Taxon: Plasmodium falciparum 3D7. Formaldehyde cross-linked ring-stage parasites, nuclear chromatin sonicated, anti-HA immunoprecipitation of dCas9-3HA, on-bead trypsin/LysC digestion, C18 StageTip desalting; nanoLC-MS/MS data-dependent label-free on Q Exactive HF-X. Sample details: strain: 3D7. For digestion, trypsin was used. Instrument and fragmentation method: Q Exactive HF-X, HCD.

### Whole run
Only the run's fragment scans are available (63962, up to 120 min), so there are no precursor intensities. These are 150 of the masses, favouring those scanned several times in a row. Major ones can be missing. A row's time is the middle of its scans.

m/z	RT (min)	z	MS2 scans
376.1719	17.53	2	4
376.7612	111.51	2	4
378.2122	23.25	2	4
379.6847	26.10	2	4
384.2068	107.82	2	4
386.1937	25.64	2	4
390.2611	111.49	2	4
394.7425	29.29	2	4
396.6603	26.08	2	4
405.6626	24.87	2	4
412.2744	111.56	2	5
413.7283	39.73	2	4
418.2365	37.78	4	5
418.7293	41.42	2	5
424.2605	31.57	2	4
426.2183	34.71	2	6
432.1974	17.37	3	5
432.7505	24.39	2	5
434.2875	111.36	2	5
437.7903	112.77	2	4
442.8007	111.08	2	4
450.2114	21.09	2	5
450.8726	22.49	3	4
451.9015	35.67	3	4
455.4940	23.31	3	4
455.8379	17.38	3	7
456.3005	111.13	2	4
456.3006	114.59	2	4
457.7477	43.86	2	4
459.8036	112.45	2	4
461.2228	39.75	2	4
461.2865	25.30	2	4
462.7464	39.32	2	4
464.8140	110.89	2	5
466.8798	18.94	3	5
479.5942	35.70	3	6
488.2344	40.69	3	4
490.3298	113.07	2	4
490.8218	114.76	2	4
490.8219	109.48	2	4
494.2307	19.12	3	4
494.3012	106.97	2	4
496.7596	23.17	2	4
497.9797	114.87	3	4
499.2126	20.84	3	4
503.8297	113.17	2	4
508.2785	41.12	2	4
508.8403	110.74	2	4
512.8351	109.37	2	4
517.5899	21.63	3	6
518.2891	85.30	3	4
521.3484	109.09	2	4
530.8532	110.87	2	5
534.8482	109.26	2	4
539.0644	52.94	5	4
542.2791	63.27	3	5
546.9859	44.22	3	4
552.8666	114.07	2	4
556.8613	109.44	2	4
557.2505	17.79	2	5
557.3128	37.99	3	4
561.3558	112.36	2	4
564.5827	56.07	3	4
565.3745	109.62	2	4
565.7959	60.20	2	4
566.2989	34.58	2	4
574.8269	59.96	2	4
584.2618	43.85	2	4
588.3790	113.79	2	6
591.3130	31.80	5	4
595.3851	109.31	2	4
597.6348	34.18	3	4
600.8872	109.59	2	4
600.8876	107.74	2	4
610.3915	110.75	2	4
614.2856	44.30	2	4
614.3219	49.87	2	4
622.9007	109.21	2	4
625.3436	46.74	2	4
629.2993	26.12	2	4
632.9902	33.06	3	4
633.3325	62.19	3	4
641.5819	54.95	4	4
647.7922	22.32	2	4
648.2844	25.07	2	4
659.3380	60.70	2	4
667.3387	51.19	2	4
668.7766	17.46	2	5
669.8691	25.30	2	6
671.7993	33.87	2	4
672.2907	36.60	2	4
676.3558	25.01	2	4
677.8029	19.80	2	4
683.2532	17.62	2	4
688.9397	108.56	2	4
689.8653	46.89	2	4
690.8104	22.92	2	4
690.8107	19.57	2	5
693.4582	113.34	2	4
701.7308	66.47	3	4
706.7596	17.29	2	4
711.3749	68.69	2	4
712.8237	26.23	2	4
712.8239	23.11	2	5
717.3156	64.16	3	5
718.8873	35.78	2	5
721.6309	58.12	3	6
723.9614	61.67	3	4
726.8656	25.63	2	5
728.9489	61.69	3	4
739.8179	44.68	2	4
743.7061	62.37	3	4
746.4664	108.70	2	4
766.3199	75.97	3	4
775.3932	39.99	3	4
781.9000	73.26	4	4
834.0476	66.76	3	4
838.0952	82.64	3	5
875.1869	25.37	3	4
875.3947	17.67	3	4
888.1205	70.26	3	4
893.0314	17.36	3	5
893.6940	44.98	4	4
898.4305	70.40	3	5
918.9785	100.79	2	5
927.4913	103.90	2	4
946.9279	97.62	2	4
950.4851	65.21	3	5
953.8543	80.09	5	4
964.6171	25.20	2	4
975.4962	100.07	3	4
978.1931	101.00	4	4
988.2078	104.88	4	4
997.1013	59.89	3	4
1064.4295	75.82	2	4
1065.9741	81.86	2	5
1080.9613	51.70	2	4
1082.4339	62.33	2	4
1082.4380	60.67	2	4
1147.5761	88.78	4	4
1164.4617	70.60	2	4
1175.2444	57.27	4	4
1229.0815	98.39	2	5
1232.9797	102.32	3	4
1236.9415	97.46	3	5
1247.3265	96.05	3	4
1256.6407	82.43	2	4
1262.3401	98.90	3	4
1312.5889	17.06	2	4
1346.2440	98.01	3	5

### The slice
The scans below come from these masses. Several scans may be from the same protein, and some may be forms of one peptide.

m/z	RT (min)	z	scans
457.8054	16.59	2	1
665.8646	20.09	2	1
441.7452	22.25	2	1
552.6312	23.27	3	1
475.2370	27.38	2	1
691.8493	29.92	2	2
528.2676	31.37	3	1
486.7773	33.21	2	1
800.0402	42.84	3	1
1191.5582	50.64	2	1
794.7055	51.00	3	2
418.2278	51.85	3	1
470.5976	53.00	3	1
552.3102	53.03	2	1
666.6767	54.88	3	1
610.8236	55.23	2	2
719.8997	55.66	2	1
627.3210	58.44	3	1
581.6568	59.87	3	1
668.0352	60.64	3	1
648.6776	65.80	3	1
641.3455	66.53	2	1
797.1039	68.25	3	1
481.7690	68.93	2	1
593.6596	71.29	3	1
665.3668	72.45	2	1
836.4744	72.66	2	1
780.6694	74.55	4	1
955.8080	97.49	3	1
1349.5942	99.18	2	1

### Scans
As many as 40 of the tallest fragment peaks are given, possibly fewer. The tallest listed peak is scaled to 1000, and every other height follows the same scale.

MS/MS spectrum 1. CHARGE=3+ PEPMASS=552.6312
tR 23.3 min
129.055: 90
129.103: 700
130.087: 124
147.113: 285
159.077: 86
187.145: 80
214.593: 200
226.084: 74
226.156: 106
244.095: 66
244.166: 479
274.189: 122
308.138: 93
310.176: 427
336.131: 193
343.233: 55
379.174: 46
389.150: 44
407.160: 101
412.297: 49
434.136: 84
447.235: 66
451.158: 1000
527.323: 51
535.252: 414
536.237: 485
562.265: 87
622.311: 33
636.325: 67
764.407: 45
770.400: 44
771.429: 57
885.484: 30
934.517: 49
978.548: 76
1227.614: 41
Putative peptide: KALVDENNGENKVPK picked at isotope +1
Probability correct: 0.99
Lower-ranked matches: none
Annotated peaks:
  129.10 y1-H2O
  130.09 y1-NH3
  147.11 y1
  226.16 y2-H2O
  244.17 y2
  343.23 y3
  412.30 b4
  527.32 b5
  622.31 y11++
  770.40 b7
  771.43 y7
  885.48 y8

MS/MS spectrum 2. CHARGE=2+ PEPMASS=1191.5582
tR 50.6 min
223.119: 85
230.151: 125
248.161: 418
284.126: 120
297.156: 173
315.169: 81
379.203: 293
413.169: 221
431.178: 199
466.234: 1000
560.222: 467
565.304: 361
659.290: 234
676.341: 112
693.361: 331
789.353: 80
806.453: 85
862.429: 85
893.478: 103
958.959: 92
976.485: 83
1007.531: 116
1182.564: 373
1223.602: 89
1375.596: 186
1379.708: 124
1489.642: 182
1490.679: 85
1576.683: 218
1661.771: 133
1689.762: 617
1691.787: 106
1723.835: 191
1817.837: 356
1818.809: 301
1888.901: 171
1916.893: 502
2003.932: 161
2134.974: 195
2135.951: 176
Putative peptide: [Acetyl]-ASTEEVSQERSENSIQVSMTK
Probability correct: 0.99
Lower-ranked matches: none
Annotated peaks:
  230.15 y2-H2O
  248.16 y2
  284.13 b3-H2O
  297.16 internal VSQ-H2O
  315.17 internal VSQ
  379.20 y3
  413.17 b4-H2O
  431.18 b4
  466.23 y4
  560.22 b5
  565.30 y5
  659.29 b6
  676.34 y6-NH3
  693.36 y6
  806.45 y7
  862.43 y15++
  893.48 y8
  958.96 b17++
  976.49 y17++
  1007.53 y9
  1182.56 precursor-H2O++
  1223.60 y11
  1375.60 b12
  1379.71 y12
  1489.64 b13
  1576.68 b14
  1661.77 a15
  1689.76 b15
  1723.84 y15
  1817.84 b16
  1888.90 a17
  1916.89 b17
  2003.93 b18
  2134.97 b19

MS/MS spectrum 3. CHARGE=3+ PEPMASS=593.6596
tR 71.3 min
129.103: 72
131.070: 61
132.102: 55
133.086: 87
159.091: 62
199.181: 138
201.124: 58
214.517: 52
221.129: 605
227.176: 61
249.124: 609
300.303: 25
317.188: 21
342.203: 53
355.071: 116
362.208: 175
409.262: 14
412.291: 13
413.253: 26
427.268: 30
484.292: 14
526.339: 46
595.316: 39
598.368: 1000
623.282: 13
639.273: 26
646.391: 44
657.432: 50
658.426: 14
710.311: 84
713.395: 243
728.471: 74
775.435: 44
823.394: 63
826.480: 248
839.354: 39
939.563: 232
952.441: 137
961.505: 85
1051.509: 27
Putative peptide: LSGEHDALEVANKIGIL
Probability correct: 0.99
Lower-ranked matches: none
Annotated peaks:
  132.10 y1
  201.12 b2
  227.18 y2-H2O
  639.27 b6
  657.43 y6
  710.31 b7
  728.47 y7
  823.39 b8
  952.44 b9
  1051.51 b10

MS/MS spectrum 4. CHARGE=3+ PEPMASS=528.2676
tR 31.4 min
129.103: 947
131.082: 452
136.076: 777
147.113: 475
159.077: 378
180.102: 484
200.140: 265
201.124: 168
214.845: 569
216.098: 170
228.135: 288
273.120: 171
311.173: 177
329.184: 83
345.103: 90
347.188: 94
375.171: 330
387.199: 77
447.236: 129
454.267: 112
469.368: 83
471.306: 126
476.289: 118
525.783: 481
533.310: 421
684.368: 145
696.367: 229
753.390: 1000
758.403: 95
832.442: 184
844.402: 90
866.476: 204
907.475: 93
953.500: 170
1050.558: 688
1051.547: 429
Putative peptide: GTNLM[Oxidation]PSIGYGSNKK
Probability correct: 0.99
Lower-ranked matches: none
Annotated peaks:
  129.10 y1-H2O
  131.08 a2
  136.08 imm(Y)
  147.11 y1
  159.08 b2
  200.14 internal NL-CO
  201.12 internal SI
  216.10 internal TN
  228.14 internal NL
  273.12 b3
  311.17 internal TNL-H2O
  329.18 internal TNL
  375.17 internal NLM[Oxidation]
  387.20 internal GSNK
  476.29 y4
  525.78 y10++
  533.31 y5
  696.37 y6
  753.39 y7
  866.48 y8
  953.50 y9
  1050.56 y10

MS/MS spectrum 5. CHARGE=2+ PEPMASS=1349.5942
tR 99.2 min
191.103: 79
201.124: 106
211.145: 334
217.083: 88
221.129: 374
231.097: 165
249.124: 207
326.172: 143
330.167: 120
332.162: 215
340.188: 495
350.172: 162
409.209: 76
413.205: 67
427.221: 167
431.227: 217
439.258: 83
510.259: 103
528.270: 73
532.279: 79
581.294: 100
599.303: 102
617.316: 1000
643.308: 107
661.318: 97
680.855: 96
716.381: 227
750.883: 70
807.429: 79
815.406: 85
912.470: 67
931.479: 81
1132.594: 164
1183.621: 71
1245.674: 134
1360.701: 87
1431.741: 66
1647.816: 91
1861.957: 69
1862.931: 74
Putative peptide: no confident match

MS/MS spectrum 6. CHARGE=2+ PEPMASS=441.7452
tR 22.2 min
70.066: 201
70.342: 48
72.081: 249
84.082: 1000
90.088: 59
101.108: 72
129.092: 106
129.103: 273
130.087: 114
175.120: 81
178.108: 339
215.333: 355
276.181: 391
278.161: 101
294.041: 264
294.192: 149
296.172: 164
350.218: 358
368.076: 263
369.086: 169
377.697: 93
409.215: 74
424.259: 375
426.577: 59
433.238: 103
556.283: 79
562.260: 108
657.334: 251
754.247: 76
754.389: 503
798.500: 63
Putative peptide: KPTFYAR
Probability correct: 0.99
Lower-ranked matches: none
Annotated peaks:
  70.07 imm(P)
  84.08 imm(K-NH3)
  101.11 a1
  175.12 y1
  377.70 y6++
  409.22 y3
  433.24 precursor-NH3++
  556.28 y4
  657.33 y5
  754.39 y6

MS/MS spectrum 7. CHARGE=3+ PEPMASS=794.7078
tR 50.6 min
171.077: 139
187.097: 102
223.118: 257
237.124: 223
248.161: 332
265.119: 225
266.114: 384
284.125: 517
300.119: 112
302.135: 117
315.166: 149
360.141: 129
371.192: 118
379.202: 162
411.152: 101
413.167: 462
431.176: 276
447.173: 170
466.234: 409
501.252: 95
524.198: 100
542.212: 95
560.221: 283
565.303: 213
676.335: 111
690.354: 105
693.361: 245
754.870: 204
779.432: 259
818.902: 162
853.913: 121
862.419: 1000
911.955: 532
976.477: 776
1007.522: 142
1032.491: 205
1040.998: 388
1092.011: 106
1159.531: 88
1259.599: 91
The same neutral mass as scan 2, in a different charge state and at about the same time. Shared peaks include that scan's y2, y3, y4, y5, y6, y9, y15++ and y17++.
Putative peptide: [Acetyl]-ASTEEVSQERSENSIQVSMTK
Probability correct: 0.99
Lower-ranked matches: none
Annotated peaks:
  248.16 y2
  284.13 b3-H2O
  302.14 b3
  315.17 internal VSQ
  360.14 internal TEE
  379.20 y3
  413.17 b4-H2O
  431.18 b4
  447.17 internal STEE
  466.23 y4
  542.21 b5-H2O
  560.22 b5
  565.30 y5
  676.34 y6-NH3
  690.35 y12++
  693.36 y6
  754.87 y13++
  818.90 y14++
  853.91 y15-NH3++
  862.42 y15++
  911.96 y16++
  976.48 y17++
  1007.52 y9
  1032.49 y18-NH3++
  1041.00 y18++
  1159.53 b10

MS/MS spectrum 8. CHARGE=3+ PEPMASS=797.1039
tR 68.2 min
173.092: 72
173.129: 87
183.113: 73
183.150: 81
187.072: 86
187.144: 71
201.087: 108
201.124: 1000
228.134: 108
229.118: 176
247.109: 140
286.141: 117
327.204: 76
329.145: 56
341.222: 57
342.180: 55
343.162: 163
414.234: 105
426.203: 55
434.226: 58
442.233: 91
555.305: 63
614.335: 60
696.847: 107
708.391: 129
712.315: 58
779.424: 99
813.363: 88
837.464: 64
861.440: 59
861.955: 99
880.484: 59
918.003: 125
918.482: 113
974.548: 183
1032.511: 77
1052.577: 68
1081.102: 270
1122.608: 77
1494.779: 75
Putative peptide: DIGGVILNINNKEELIESYKK
Probability correct: 0.90
Lower-ranked matches: none
Annotated peaks:
  201.12 a2
  228.13 internal LN
  229.12 b2
  286.14 b3
  327.20 internal IGGV
  341.22 internal ILN
  342.18 internal NIN
  343.16 b4
  414.23 a5
  442.23 b5
  555.31 b6
  861.44 y14++
  918.00 y15++
  974.55 y16++
  1052.58 y18++
  1081.10 y19++
  1494.78 y12

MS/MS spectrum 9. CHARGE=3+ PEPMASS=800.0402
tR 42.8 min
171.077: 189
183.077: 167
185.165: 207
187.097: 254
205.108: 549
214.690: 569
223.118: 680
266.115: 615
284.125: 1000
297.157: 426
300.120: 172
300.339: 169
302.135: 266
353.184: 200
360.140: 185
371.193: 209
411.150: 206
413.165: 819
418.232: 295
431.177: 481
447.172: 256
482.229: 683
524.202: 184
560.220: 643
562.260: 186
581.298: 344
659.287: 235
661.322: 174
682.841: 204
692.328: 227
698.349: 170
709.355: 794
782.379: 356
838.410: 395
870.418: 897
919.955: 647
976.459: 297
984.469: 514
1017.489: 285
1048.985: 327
Relative to scan 2, the neutral mass is about 16.00 Da heavier. Recurring here: that scan's b4, b5 and b6. Shifted by that mass, divided by the ion's charge: scan 2's y4 to 482.23, y5 to 581.30, y6 to 709.36, y15++ to 870.42, y17++ to 984.47.
Putative peptide: [Acetyl]-ASTEEVSQERSENSIQVSM[Oxidation]TK
Probability correct: 0.90
Lower-ranked matches: none
Annotated peaks:
  183.08 b2-H2O
  284.13 b3-H2O
  302.14 b3
  360.14 internal TEE
  413.17 b4-H2O
  418.23 y4-CH4SO
  431.18 b4
  447.17 internal STEE
  482.23 y4
  560.22 b5
  581.30 y5
  659.29 b6
  692.33 y6-NH3
  698.35 y12++
  709.36 y6
  838.41 y15-CH4SO++
  870.42 y15++
  919.96 y16++
  984.47 y17++
  1048.99 y18++

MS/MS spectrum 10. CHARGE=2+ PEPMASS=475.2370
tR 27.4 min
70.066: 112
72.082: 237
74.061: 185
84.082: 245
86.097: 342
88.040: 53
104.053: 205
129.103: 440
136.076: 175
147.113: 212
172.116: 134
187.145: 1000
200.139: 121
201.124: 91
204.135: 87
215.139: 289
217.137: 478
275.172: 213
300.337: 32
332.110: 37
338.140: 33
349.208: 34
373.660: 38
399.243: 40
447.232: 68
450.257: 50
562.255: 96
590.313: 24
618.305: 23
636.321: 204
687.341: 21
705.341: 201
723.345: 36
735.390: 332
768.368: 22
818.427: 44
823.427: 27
Putative peptide: MIDDTVQK
Probability correct: 0.90
Lower-ranked matches: none
Annotated peaks:
  72.08 imm(V)
  74.06 imm(T)
  84.08 imm(K-NH3)
  86.10 imm(L/I)
  88.04 imm(D)
  104.05 imm(M)
  129.10 y1-H2O
  147.11 y1
  217.14 a2
  275.17 y2
  332.11 internal DDT
  590.31 y5
  705.34 y6
  818.43 y7

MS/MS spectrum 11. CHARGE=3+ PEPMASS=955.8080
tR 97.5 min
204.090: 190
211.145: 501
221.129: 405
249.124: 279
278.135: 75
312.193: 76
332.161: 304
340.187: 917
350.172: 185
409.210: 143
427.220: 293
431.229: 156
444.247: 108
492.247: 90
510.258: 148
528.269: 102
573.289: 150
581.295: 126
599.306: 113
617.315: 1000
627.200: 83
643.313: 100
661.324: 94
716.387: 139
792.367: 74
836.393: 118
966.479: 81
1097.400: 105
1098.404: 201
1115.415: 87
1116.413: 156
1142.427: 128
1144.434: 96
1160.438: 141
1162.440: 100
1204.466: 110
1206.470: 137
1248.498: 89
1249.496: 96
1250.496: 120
Putative peptide: unassigned

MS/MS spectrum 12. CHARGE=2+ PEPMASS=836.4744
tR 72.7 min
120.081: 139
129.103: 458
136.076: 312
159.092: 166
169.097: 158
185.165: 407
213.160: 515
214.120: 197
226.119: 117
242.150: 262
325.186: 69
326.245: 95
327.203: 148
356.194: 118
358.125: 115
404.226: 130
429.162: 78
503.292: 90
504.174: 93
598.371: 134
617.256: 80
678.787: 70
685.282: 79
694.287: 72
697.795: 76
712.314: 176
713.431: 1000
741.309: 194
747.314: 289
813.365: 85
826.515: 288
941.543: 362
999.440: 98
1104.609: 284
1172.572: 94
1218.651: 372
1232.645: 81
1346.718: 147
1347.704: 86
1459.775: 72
Putative peptide: VILQNYDIPIVQTR
Probability correct: 0.99
Lower-ranked matches: none
Annotated peaks:
  136.08 imm(Y)
  185.17 a2
  213.16 b2
  242.15 internal LQ
  326.25 b3
  356.19 internal LQN
  404.23 y3
  503.29 y4
  598.37 y5-H2O
  713.43 y6
  826.52 y7
  941.54 y8
  1104.61 y9
  1218.65 y10
  1346.72 y11

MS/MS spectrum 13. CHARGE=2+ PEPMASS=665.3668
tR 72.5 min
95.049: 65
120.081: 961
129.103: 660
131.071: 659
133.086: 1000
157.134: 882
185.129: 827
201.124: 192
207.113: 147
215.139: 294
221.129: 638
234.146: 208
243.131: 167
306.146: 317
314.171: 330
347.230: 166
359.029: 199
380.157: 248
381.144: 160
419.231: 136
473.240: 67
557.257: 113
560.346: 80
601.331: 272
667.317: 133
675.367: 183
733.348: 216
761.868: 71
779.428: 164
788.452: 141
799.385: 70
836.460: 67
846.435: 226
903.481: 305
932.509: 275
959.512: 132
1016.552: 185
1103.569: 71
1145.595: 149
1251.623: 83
Putative peptide: ALEIDIDNVISK
Probability correct: 0.99
Lower-ranked matches: none
Annotated peaks:
  129.10 y1-H2O
  157.13 a2
  185.13 b2
  234.15 y2
  314.17 b3
  347.23 y3
  560.35 y5
  675.37 y6
  788.45 y7
  903.48 y8
  1016.55 y9
  1145.60 y10

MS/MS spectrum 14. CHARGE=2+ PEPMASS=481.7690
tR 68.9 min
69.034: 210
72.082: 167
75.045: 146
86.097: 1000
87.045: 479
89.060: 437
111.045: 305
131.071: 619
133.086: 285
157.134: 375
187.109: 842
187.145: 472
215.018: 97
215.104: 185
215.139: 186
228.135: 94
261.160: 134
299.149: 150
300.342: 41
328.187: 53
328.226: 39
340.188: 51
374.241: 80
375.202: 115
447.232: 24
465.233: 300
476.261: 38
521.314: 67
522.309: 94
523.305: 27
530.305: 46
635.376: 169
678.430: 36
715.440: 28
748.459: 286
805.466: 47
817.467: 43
Putative peptide: DVLNFLNK
Probability correct: 0.95
Lower-ranked matches: none
Annotated peaks:
  72.08 imm(V)
  86.10 imm(L/I)
  187.11 a2
  215.10 b2
  261.16 y2
  328.19 b3
  374.24 y3
  521.31 y4

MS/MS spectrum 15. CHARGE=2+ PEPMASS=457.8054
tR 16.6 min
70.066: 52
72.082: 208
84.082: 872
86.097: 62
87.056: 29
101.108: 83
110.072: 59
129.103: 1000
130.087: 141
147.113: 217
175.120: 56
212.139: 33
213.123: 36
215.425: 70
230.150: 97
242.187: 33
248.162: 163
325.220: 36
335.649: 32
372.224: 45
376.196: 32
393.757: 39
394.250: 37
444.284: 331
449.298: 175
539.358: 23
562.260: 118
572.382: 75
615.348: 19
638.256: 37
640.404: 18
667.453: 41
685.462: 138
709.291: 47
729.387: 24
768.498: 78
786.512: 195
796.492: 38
Putative peptide: KTLKPVTK
Probability correct: 0.99
Lower-ranked matches: none
Annotated peaks:
  70.07 imm(P)
  72.08 imm(V)
  84.08 imm(K-NH3)
  86.10 imm(L/I)
  101.11 a1
  129.10 y1-H2O
  130.09 y1-NH3
  147.11 y1
  212.14 b2-H2O
  213.12 b2-NH3
  230.15 b2
  242.19 internal LK
  248.16 y2
  325.22 b3-H2O
  393.76 y7++
  444.28 y4
  449.30 precursor-NH3++
  572.38 y5
  667.45 b6
  685.46 y6
  768.50 b7
  786.51 y7

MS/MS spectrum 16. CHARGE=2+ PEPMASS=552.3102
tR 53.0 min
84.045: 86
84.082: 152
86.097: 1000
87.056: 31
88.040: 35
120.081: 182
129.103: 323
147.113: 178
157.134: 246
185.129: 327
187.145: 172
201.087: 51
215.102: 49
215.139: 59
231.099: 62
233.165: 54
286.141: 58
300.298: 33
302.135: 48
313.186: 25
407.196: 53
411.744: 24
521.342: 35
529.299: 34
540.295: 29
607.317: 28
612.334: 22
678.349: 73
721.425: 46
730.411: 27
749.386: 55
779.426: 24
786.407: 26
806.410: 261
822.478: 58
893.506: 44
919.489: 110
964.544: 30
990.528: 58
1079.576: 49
Putative peptide: IAIGAASIMEK
Probability correct: 0.99
Lower-ranked matches: none
Annotated peaks:
  84.05 imm(E-H2O)
  84.08 imm(K-NH3)
  86.10 imm(L/I)
  129.10 y1-H2O
  147.11 y1
  157.13 a2
  185.13 b2
  313.19 internal AIGA
  407.20 y3
  607.32 y5
  678.35 y6
  749.39 y7
  806.41 y8
  919.49 y9
  990.53 y10
Probably mixed in: TLKGETTTEAVDAATAEKVFK (4+, m/z 553.29): b2 215.14, y4 521.34, b5 529.30, y6 721.43, y7 822.48, y8 893.51, y9 964.54, y10 1079.58

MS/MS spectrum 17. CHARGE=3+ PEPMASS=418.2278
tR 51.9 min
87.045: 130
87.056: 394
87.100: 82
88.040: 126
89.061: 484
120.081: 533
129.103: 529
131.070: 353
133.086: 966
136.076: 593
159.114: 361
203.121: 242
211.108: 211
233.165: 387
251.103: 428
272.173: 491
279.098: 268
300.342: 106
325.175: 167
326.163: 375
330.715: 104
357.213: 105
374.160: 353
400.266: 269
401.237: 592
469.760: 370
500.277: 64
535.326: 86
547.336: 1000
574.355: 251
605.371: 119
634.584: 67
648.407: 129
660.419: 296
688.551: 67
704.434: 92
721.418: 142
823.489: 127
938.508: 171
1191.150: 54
Putative peptide: NSLDYIFKPR
Probability correct: 0.99
Lower-ranked matches: none
Annotated peaks:
  87.06 a1
  88.04 imm(D)
  120.08 imm(F)
  136.08 imm(Y)
  272.17 y2
  330.72 y5++
  400.27 y3
  469.76 y7++
  547.34 y4
  660.42 y5
  823.49 y6
  938.51 y7

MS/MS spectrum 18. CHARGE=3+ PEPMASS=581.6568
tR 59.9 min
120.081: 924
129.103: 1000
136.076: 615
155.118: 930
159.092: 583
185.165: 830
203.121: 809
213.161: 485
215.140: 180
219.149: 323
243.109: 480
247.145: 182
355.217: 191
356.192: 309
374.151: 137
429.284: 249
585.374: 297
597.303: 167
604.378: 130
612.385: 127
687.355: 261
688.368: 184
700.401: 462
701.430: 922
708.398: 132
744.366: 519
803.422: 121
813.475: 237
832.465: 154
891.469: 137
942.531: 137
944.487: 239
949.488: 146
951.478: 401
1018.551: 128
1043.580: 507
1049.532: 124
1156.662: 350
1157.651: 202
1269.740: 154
Putative peptide: VMNQLLTEIDGVGPKK picked at isotope +1
Probability correct: 0.99
Lower-ranked matches: none
Annotated peaks:
  129.10 y1-H2O
  203.12 a2
  356.19 internal NQL
  374.15 internal MNQ
  429.28 y4
  585.37 y6
  700.40 y7
  942.53 y9
  1043.58 y10
  1156.66 y11
  1269.74 y12

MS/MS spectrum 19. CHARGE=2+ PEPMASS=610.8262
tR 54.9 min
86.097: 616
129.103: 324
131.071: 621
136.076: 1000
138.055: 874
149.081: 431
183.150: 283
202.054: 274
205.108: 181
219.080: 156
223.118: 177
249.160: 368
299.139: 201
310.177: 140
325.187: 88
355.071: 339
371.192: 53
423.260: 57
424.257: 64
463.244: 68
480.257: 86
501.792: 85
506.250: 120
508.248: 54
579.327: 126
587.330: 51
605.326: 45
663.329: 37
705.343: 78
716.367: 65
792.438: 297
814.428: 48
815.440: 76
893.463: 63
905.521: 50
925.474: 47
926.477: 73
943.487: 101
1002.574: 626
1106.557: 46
Putative peptide: AM[Oxidation]PINVVGFTR
Probability correct: 0.99
Lower-ranked matches: none
Annotated peaks:
  86.10 imm(L/I)
  219.08 b2
  325.19 internal PIN
  424.26 internal PINV
  480.26 y4
  501.79 y9++
  579.33 y5
  792.44 y7
  905.52 y8
  1002.57 y9

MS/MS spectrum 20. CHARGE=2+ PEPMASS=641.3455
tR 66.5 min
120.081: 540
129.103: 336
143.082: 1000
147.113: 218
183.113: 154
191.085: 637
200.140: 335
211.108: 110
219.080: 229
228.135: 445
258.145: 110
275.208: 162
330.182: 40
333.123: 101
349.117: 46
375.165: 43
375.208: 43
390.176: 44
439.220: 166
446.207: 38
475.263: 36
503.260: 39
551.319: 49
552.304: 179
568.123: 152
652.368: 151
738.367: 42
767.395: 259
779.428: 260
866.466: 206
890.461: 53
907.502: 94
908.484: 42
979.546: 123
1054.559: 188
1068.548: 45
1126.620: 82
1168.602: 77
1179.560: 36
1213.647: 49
Putative peptide: INFQNILYEK
Probability correct: 0.99
Lower-ranked matches: none
Annotated peaks:
  120.08 imm(F)
  129.10 y1-H2O
  147.11 y1
  200.14 a2
  211.11 b2-NH3
  228.14 b2
  258.15 y2-H2O
  375.21 b3
  390.18 internal NFQ
  439.22 y3
  503.26 b4
  552.30 y4
  779.43 y6
  890.46 y7-NH3
  1054.56 y8
  1168.60 y9

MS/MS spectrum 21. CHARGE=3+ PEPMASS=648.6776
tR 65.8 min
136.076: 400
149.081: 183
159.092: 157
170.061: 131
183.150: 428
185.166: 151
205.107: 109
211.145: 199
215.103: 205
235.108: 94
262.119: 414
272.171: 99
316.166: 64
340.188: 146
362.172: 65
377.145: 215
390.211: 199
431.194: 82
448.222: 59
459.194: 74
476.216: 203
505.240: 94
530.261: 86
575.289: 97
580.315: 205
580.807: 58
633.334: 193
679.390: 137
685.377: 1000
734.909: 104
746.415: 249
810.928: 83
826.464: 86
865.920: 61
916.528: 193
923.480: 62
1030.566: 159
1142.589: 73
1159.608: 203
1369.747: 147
Putative peptide: VDFNVPIENGIIKDTNR
Probability correct: 0.99
Lower-ranked matches: none
Annotated peaks:
  183.15 internal PI-CO
  211.15 internal PI
  215.10 b2
  262.12 internal FN
  340.19 internal PIE
  362.17 b3
  377.15 internal DFN
  390.21 y3
  448.22 a4
  459.19 b4-NH3
  476.22 b4
  505.24 y4
  575.29 b5
  580.32 y10++
  633.33 y5
  685.38 y12++
  734.91 y13++
  746.42 y6
  916.53 y8
  1030.57 y9
  1142.59 y10-NH3
  1159.61 y10
  1369.75 y12

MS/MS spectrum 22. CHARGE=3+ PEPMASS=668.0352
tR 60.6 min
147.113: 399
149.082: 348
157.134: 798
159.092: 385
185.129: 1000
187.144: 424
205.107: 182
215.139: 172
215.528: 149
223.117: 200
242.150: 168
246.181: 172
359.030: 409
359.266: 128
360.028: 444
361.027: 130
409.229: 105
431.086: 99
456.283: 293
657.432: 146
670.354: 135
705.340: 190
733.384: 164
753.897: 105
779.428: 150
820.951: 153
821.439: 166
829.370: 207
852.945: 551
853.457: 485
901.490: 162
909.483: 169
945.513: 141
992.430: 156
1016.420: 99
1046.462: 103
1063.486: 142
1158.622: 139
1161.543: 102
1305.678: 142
Relative to scan 16, this peptide measures about 898.48 Da heavier. Shared peaks include that scan's b2 and y1. Moved by the same mass: scan 16's y3 to 1305.68 (y11 here).
Putative peptide: IAIGAASIM[Oxidation]EKEDIGQIVK
Probability correct: 0.99
Lower-ranked matches: none
Annotated peaks:
  147.11 y1
  157.13 a2
  185.13 b2
  242.15 internal AIG
  246.18 y2
  359.27 y3
  657.43 y6
  820.95 y16-CH4SO++
  852.95 y16++
  901.49 y8
  909.48 y17++
  1158.62 y10
  1305.68 y11

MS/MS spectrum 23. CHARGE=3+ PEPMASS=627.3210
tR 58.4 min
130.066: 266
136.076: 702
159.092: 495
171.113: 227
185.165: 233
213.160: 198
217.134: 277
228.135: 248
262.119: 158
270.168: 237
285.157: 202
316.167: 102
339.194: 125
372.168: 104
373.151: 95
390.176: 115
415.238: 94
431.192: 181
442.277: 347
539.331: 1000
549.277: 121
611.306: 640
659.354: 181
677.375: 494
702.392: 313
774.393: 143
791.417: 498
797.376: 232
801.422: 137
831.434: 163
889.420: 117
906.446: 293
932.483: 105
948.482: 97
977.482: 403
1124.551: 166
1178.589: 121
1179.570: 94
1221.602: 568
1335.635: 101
Putative peptide: LGVQFNPFADNPNYRK
Probability correct: 0.99
Lower-ranked matches: none
Annotated peaks:
  136.08 imm(Y)
  171.11 b2
  228.14 internal VQ
  262.12 internal FN
  285.16 internal GVQ
  316.17 internal PFA
  339.19 y5++
  390.18 internal QFN
  431.19 internal PFAD
  611.31 y10++
  659.35 b6
  677.38 y5
  774.39 y6-NH3
  791.42 y6
  797.38 y13-NH3++
  889.42 y7-NH3
  906.45 y7
  977.48 y8
  1124.55 y9
  1221.60 y10

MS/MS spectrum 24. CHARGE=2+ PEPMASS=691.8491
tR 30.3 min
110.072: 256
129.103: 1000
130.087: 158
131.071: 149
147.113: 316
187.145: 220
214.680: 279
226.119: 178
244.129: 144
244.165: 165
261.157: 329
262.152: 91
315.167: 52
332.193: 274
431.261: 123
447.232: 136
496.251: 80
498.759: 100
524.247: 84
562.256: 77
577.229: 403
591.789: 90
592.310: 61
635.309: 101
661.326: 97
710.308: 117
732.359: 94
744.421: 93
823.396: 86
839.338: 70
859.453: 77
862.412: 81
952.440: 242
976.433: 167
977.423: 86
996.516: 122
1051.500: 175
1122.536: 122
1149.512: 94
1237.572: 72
Compared with scan 3, the neutral mass is about 396.27 Da lighter. Shared peaks include scan 3's b7, b8, b9 and b10. Moved by the same mass: scan 3's y6 to 261.16 (y2 here), y7 to 332.19 (y3 here).
Putative peptide: LSGEHDALEVANK
Probability correct: 0.99
Lower-ranked matches: none
Annotated peaks:
  110.07 imm(H)
  129.10 y1-H2O
  130.09 y1-NH3
  147.11 y1
  244.13 y2-NH3
  261.16 y2
  315.17 y3-NH3
  332.19 y3
  431.26 y4
  496.25 a5
  498.76 y9++
  524.25 b5
  591.79 y11++
  635.31 y12++
  710.31 b7
  744.42 y7
  823.40 b8
  859.45 y8
  952.44 b9
  996.52 y9
  1051.50 b10
  1122.54 b11

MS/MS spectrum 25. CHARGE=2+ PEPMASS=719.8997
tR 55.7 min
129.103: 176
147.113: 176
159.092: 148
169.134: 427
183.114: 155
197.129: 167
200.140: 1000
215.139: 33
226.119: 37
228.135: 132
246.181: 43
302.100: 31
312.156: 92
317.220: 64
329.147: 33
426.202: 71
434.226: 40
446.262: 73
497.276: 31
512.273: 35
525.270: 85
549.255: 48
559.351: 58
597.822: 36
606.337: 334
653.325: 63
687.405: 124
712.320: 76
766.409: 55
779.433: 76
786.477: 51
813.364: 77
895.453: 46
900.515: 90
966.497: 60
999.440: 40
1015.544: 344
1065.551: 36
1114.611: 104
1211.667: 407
Putative peptide: NIPVDNVQIEAVK
Probability correct: 0.99
Lower-ranked matches: none
Annotated peaks:
  129.10 y1-H2O
  147.11 y1
  169.13 internal PV-CO
  197.13 internal PV
  200.14 a2
  228.14 b2
  246.18 y2
  312.16 internal PVD
  317.22 y3
  329.15 internal VDN
  426.20 internal PVDN
  446.26 y4
  525.27 internal PVDNV
  559.35 y5
  597.82 y11-NH3++
  606.34 y11++
  653.33 b6
  687.41 y6
  786.48 y7
  900.52 y8
  1015.54 y9
  1114.61 y10
  1211.67 y11

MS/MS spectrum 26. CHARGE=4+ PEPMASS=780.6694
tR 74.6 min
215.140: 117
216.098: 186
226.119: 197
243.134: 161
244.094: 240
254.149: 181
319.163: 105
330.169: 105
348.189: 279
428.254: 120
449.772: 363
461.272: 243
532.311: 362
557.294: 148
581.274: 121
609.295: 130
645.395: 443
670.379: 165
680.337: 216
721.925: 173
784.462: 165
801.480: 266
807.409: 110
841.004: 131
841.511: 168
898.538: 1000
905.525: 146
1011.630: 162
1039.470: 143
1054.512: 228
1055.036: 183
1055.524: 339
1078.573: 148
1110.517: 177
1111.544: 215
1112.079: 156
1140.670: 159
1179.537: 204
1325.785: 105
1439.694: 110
Putative peptide: NEISHVSTGGGASLELLEGKELPGVLALSNK
Probability correct: 0.99
Lower-ranked matches: none
Annotated peaks:
  215.14 internal EI-CO
  216.10 a2
  243.13 internal EI
  244.09 b2
  254.15 internal PGV
  330.17 internal EIS
  348.19 y3
  428.25 internal LEGK
  449.77 y9++
  461.27 y4
  532.31 y5
  581.27 b5
  645.40 y6
  680.34 b6
  784.46 y15++
  801.48 y8
  841.00 y16++
  841.51 y16++ 13C
  898.54 y9
  905.53 y17++
  1011.63 y10
  1039.47 b11
  1055.04 b21++
  1110.52 b12
  1140.67 y11
  1179.54 b13-H2O
  1325.79 y13
  1439.69 b15

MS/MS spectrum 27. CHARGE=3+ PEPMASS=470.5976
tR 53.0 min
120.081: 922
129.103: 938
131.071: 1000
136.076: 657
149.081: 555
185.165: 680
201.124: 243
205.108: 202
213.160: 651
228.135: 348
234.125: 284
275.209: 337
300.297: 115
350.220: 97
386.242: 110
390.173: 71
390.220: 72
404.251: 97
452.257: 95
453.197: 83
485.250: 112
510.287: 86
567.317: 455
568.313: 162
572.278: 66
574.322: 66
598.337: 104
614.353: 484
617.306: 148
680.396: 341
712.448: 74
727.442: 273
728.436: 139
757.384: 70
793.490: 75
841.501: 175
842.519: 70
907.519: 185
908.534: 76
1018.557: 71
Relative to scan 20, the neutral mass is about 128.09 Da heavier. Recurring here: that scan's b2. Moved by the same mass: scan 20's y1 to 275.21 (y2 here), y3 to 567.32 (y4 here), y4 to 680.40 (y5 here), y6 to 907.52 (y7 here).
Putative peptide: INFQNILYEKK
Probability correct: 0.99
Lower-ranked matches: none
Annotated peaks:
  120.08 imm(F)
  129.10 y1-H2O
  136.08 imm(Y)
  228.14 b2
  275.21 y2
  386.24 y3-H2O
  404.25 y3
  485.25 b4-H2O
  567.32 y4
  617.31 b5
  680.40 y5
  793.49 y6
  907.52 y7
  1018.56 y8-NH3

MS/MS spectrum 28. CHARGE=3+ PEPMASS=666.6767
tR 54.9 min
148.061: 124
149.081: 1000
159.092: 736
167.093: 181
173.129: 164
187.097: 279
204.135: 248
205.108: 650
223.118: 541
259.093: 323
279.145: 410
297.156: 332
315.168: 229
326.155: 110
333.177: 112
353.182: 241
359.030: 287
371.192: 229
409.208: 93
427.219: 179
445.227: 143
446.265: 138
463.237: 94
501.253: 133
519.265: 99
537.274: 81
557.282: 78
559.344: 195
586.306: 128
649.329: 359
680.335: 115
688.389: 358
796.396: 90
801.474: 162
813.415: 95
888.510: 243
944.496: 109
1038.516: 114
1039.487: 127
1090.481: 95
Putative peptide: NEISHVSTGGGASLELLEGK
Probability correct: 0.90
Lower-ranked matches: none
Annotated peaks:
  167.09 y3++
  204.14 y2
  315.17 y3-H2O
  333.18 y3
  446.27 y4
  557.28 y12-NH3++
  559.34 y5
  680.34 b6
  688.39 y6
  801.47 y7
  888.51 y8
  1039.49 b11

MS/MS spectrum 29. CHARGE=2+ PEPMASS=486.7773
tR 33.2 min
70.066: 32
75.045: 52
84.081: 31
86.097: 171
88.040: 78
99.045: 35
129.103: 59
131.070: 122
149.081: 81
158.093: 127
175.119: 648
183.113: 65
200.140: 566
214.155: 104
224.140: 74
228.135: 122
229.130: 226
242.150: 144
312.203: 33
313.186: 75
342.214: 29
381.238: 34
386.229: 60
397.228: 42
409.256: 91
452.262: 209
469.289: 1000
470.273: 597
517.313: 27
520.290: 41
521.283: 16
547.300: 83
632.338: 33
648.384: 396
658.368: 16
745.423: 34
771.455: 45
Putative peptide: NLLDKVDR
Probability correct: 0.85
Lower-ranked matches: none
Annotated peaks:
  84.08 imm(K-NH3)
  86.10 imm(L/I)
  88.04 imm(D)
  158.09 y1-NH3
  175.12 y1
  200.14 a2
  228.14 b2
  517.31 y4
  632.34 y5
  745.42 y6

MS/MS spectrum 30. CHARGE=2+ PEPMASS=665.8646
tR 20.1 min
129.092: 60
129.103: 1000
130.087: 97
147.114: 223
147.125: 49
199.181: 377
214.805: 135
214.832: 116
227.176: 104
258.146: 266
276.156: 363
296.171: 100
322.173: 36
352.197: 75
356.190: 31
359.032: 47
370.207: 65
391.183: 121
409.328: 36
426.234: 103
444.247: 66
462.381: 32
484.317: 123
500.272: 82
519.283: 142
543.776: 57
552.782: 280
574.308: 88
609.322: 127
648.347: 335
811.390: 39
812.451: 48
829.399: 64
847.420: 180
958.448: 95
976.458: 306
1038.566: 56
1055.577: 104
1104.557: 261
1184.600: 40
Putative peptide: LLKENVDKDEK
Probability correct: 0.99
Lower-ranked matches: none
Annotated peaks:
  129.10 y1-H2O
  130.09 y1-NH3
  147.11 y1
  199.18 a2
  227.18 b2
  258.15 y2-H2O
  276.16 y2
  391.18 y3
  484.32 b4
  519.28 y4
  543.78 y9-H2O++
  552.78 y9++
  609.32 y10++
  812.45 b7
  829.40 y7-H2O
  847.42 y7
  958.45 y8-H2O
  976.46 y8
  1038.57 b9-NH3
  1055.58 b9
  1104.56 y9
  1184.60 b10

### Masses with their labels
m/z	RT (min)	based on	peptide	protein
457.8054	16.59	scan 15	KTLKPVTK	60S ribosomal protein L31 (Q8I463)
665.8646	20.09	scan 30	LLKENVDKDEK	60S ribosomal protein L23 (Q8IE82)
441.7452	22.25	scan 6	KPTFYAR	ALBA3
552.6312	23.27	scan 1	KALVDENNGENKVPK picked at isotope +1	Cell division cycle protein 48 homologue, putative (C6KT34)
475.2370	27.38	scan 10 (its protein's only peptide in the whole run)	MIDDTVQK	Protein YOP1, putative (O77388) (rests on one peptide)
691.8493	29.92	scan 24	LSGEHDALEVANK	60S ribosomal protein L23 (Q8IE82)
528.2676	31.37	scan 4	GTNLM[Oxidation]PSIGYGSNKK	60S ribosomal protein L32 (Q8I3B0)
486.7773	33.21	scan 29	NLLDKVDR	PGK
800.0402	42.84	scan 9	[Acetyl]-ASTEEVSQERSENSIQVSM[Oxidation]TK	ALBA3
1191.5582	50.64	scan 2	[Acetyl]-ASTEEVSQERSENSIQVSMTK	ALBA3
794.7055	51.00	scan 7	[Acetyl]-ASTEEVSQERSENSIQVSMTK	ALBA3
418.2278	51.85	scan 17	NSLDYIFKPR	Succinyl-CoA ligase, putative (Q8IL89)
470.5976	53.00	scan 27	INFQNILYEKK	Uncharacterized protein (Q8IHM9)
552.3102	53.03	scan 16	IAIGAASIMEK	ALBA3
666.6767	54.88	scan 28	NEISHVSTGGGASLELLEGK	PGK
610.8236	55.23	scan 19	AM[Oxidation]PINVVGFTR	Eukaryotic translation initiation factor 3 subunit B (Q8I3T1)
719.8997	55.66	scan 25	NIPVDNVQIEAVK	Eukaryotic translation initiation factor 3 subunit B (Q8I3T1)
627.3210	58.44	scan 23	LGVQFNPFADNPNYRK	PF14_0257
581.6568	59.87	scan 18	VMNQLLTEIDGVGPKK picked at isotope +1	Cell division cycle protein 48 homologue, putative (C6KT34)
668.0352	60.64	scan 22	IAIGAASIM[Oxidation]EKEDIGQIVK	ALBA3
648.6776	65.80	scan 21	VDFNVPIENGIIKDTNR	PGK
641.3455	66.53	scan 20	INFQNILYEK	Uncharacterized protein (Q8IHM9)
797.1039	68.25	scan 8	DIGGVILNINNKEELIESYKK	Succinyl-CoA ligase, putative (Q8IL89)
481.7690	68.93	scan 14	DVLNFLNK	RNA-binding protein, putative (A0A144A153)
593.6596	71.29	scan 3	LSGEHDALEVANKIGIL	60S ribosomal protein L23 (Q8IE82)
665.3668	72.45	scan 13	ALEIDIDNVISK	Serine/threonine-protein phosphatase (Q8ILV1)
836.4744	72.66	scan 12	VILQNYDIPIVQTR	Succinyl-CoA ligase, putative (Q8IL89)
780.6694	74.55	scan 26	NEISHVSTGGGASLELLEGKELPGVLALSNK	PGK
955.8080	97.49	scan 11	unknown	-
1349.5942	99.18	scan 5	unknown	-

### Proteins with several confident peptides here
- Scans 1 and 18: 2 peptides of Cell division cycle protein 48 homologue, putative (PF3D7_0619400, C6KT34). These scans cover residues 8-22 and 603-618 of its 828 residues.
- Scans 2, 6, 7, 9, 16 and 22: 4 peptides of Endonuclease ALBA3 (ALBA3, Q8IJX8). These scans cover residues 2-29 and 58-76 of its 107 residues.
- Scans 3, 24 and 30: 3 peptides of 60S ribosomal protein L23 (PF3D7_1323400, Q8IE82). These scans cover residues 59-69 and 174-190 of its 190 residues.
- Scans 8, 12 and 17: 3 peptides of Succinyl-CoA ligase, putative (PF3D7_1437700, Q8IL89). These scans cover residues 35-44, 556-569 and 601-621 of its 973 residues.
- Scans 19 and 25: 2 peptides of Eukaryotic translation initiation factor 3 subunit B (PF3D7_0517700, Q8I3T1). These scans cover residues 153-163 and 441-453 of its 716 residues.
- Scans 20 and 27: 2 peptides of Uncharacterized protein (PF3D7_1149400, Q8IHM9). These scans cover residues 178-188 of its 209 residues.
- Scans 21, 26, 28 and 29: 4 peptides of Phosphoglycerate kinase (PGK, P27362). These scans cover residues 23-39, 225-232 and 386-416 of its 416 residues.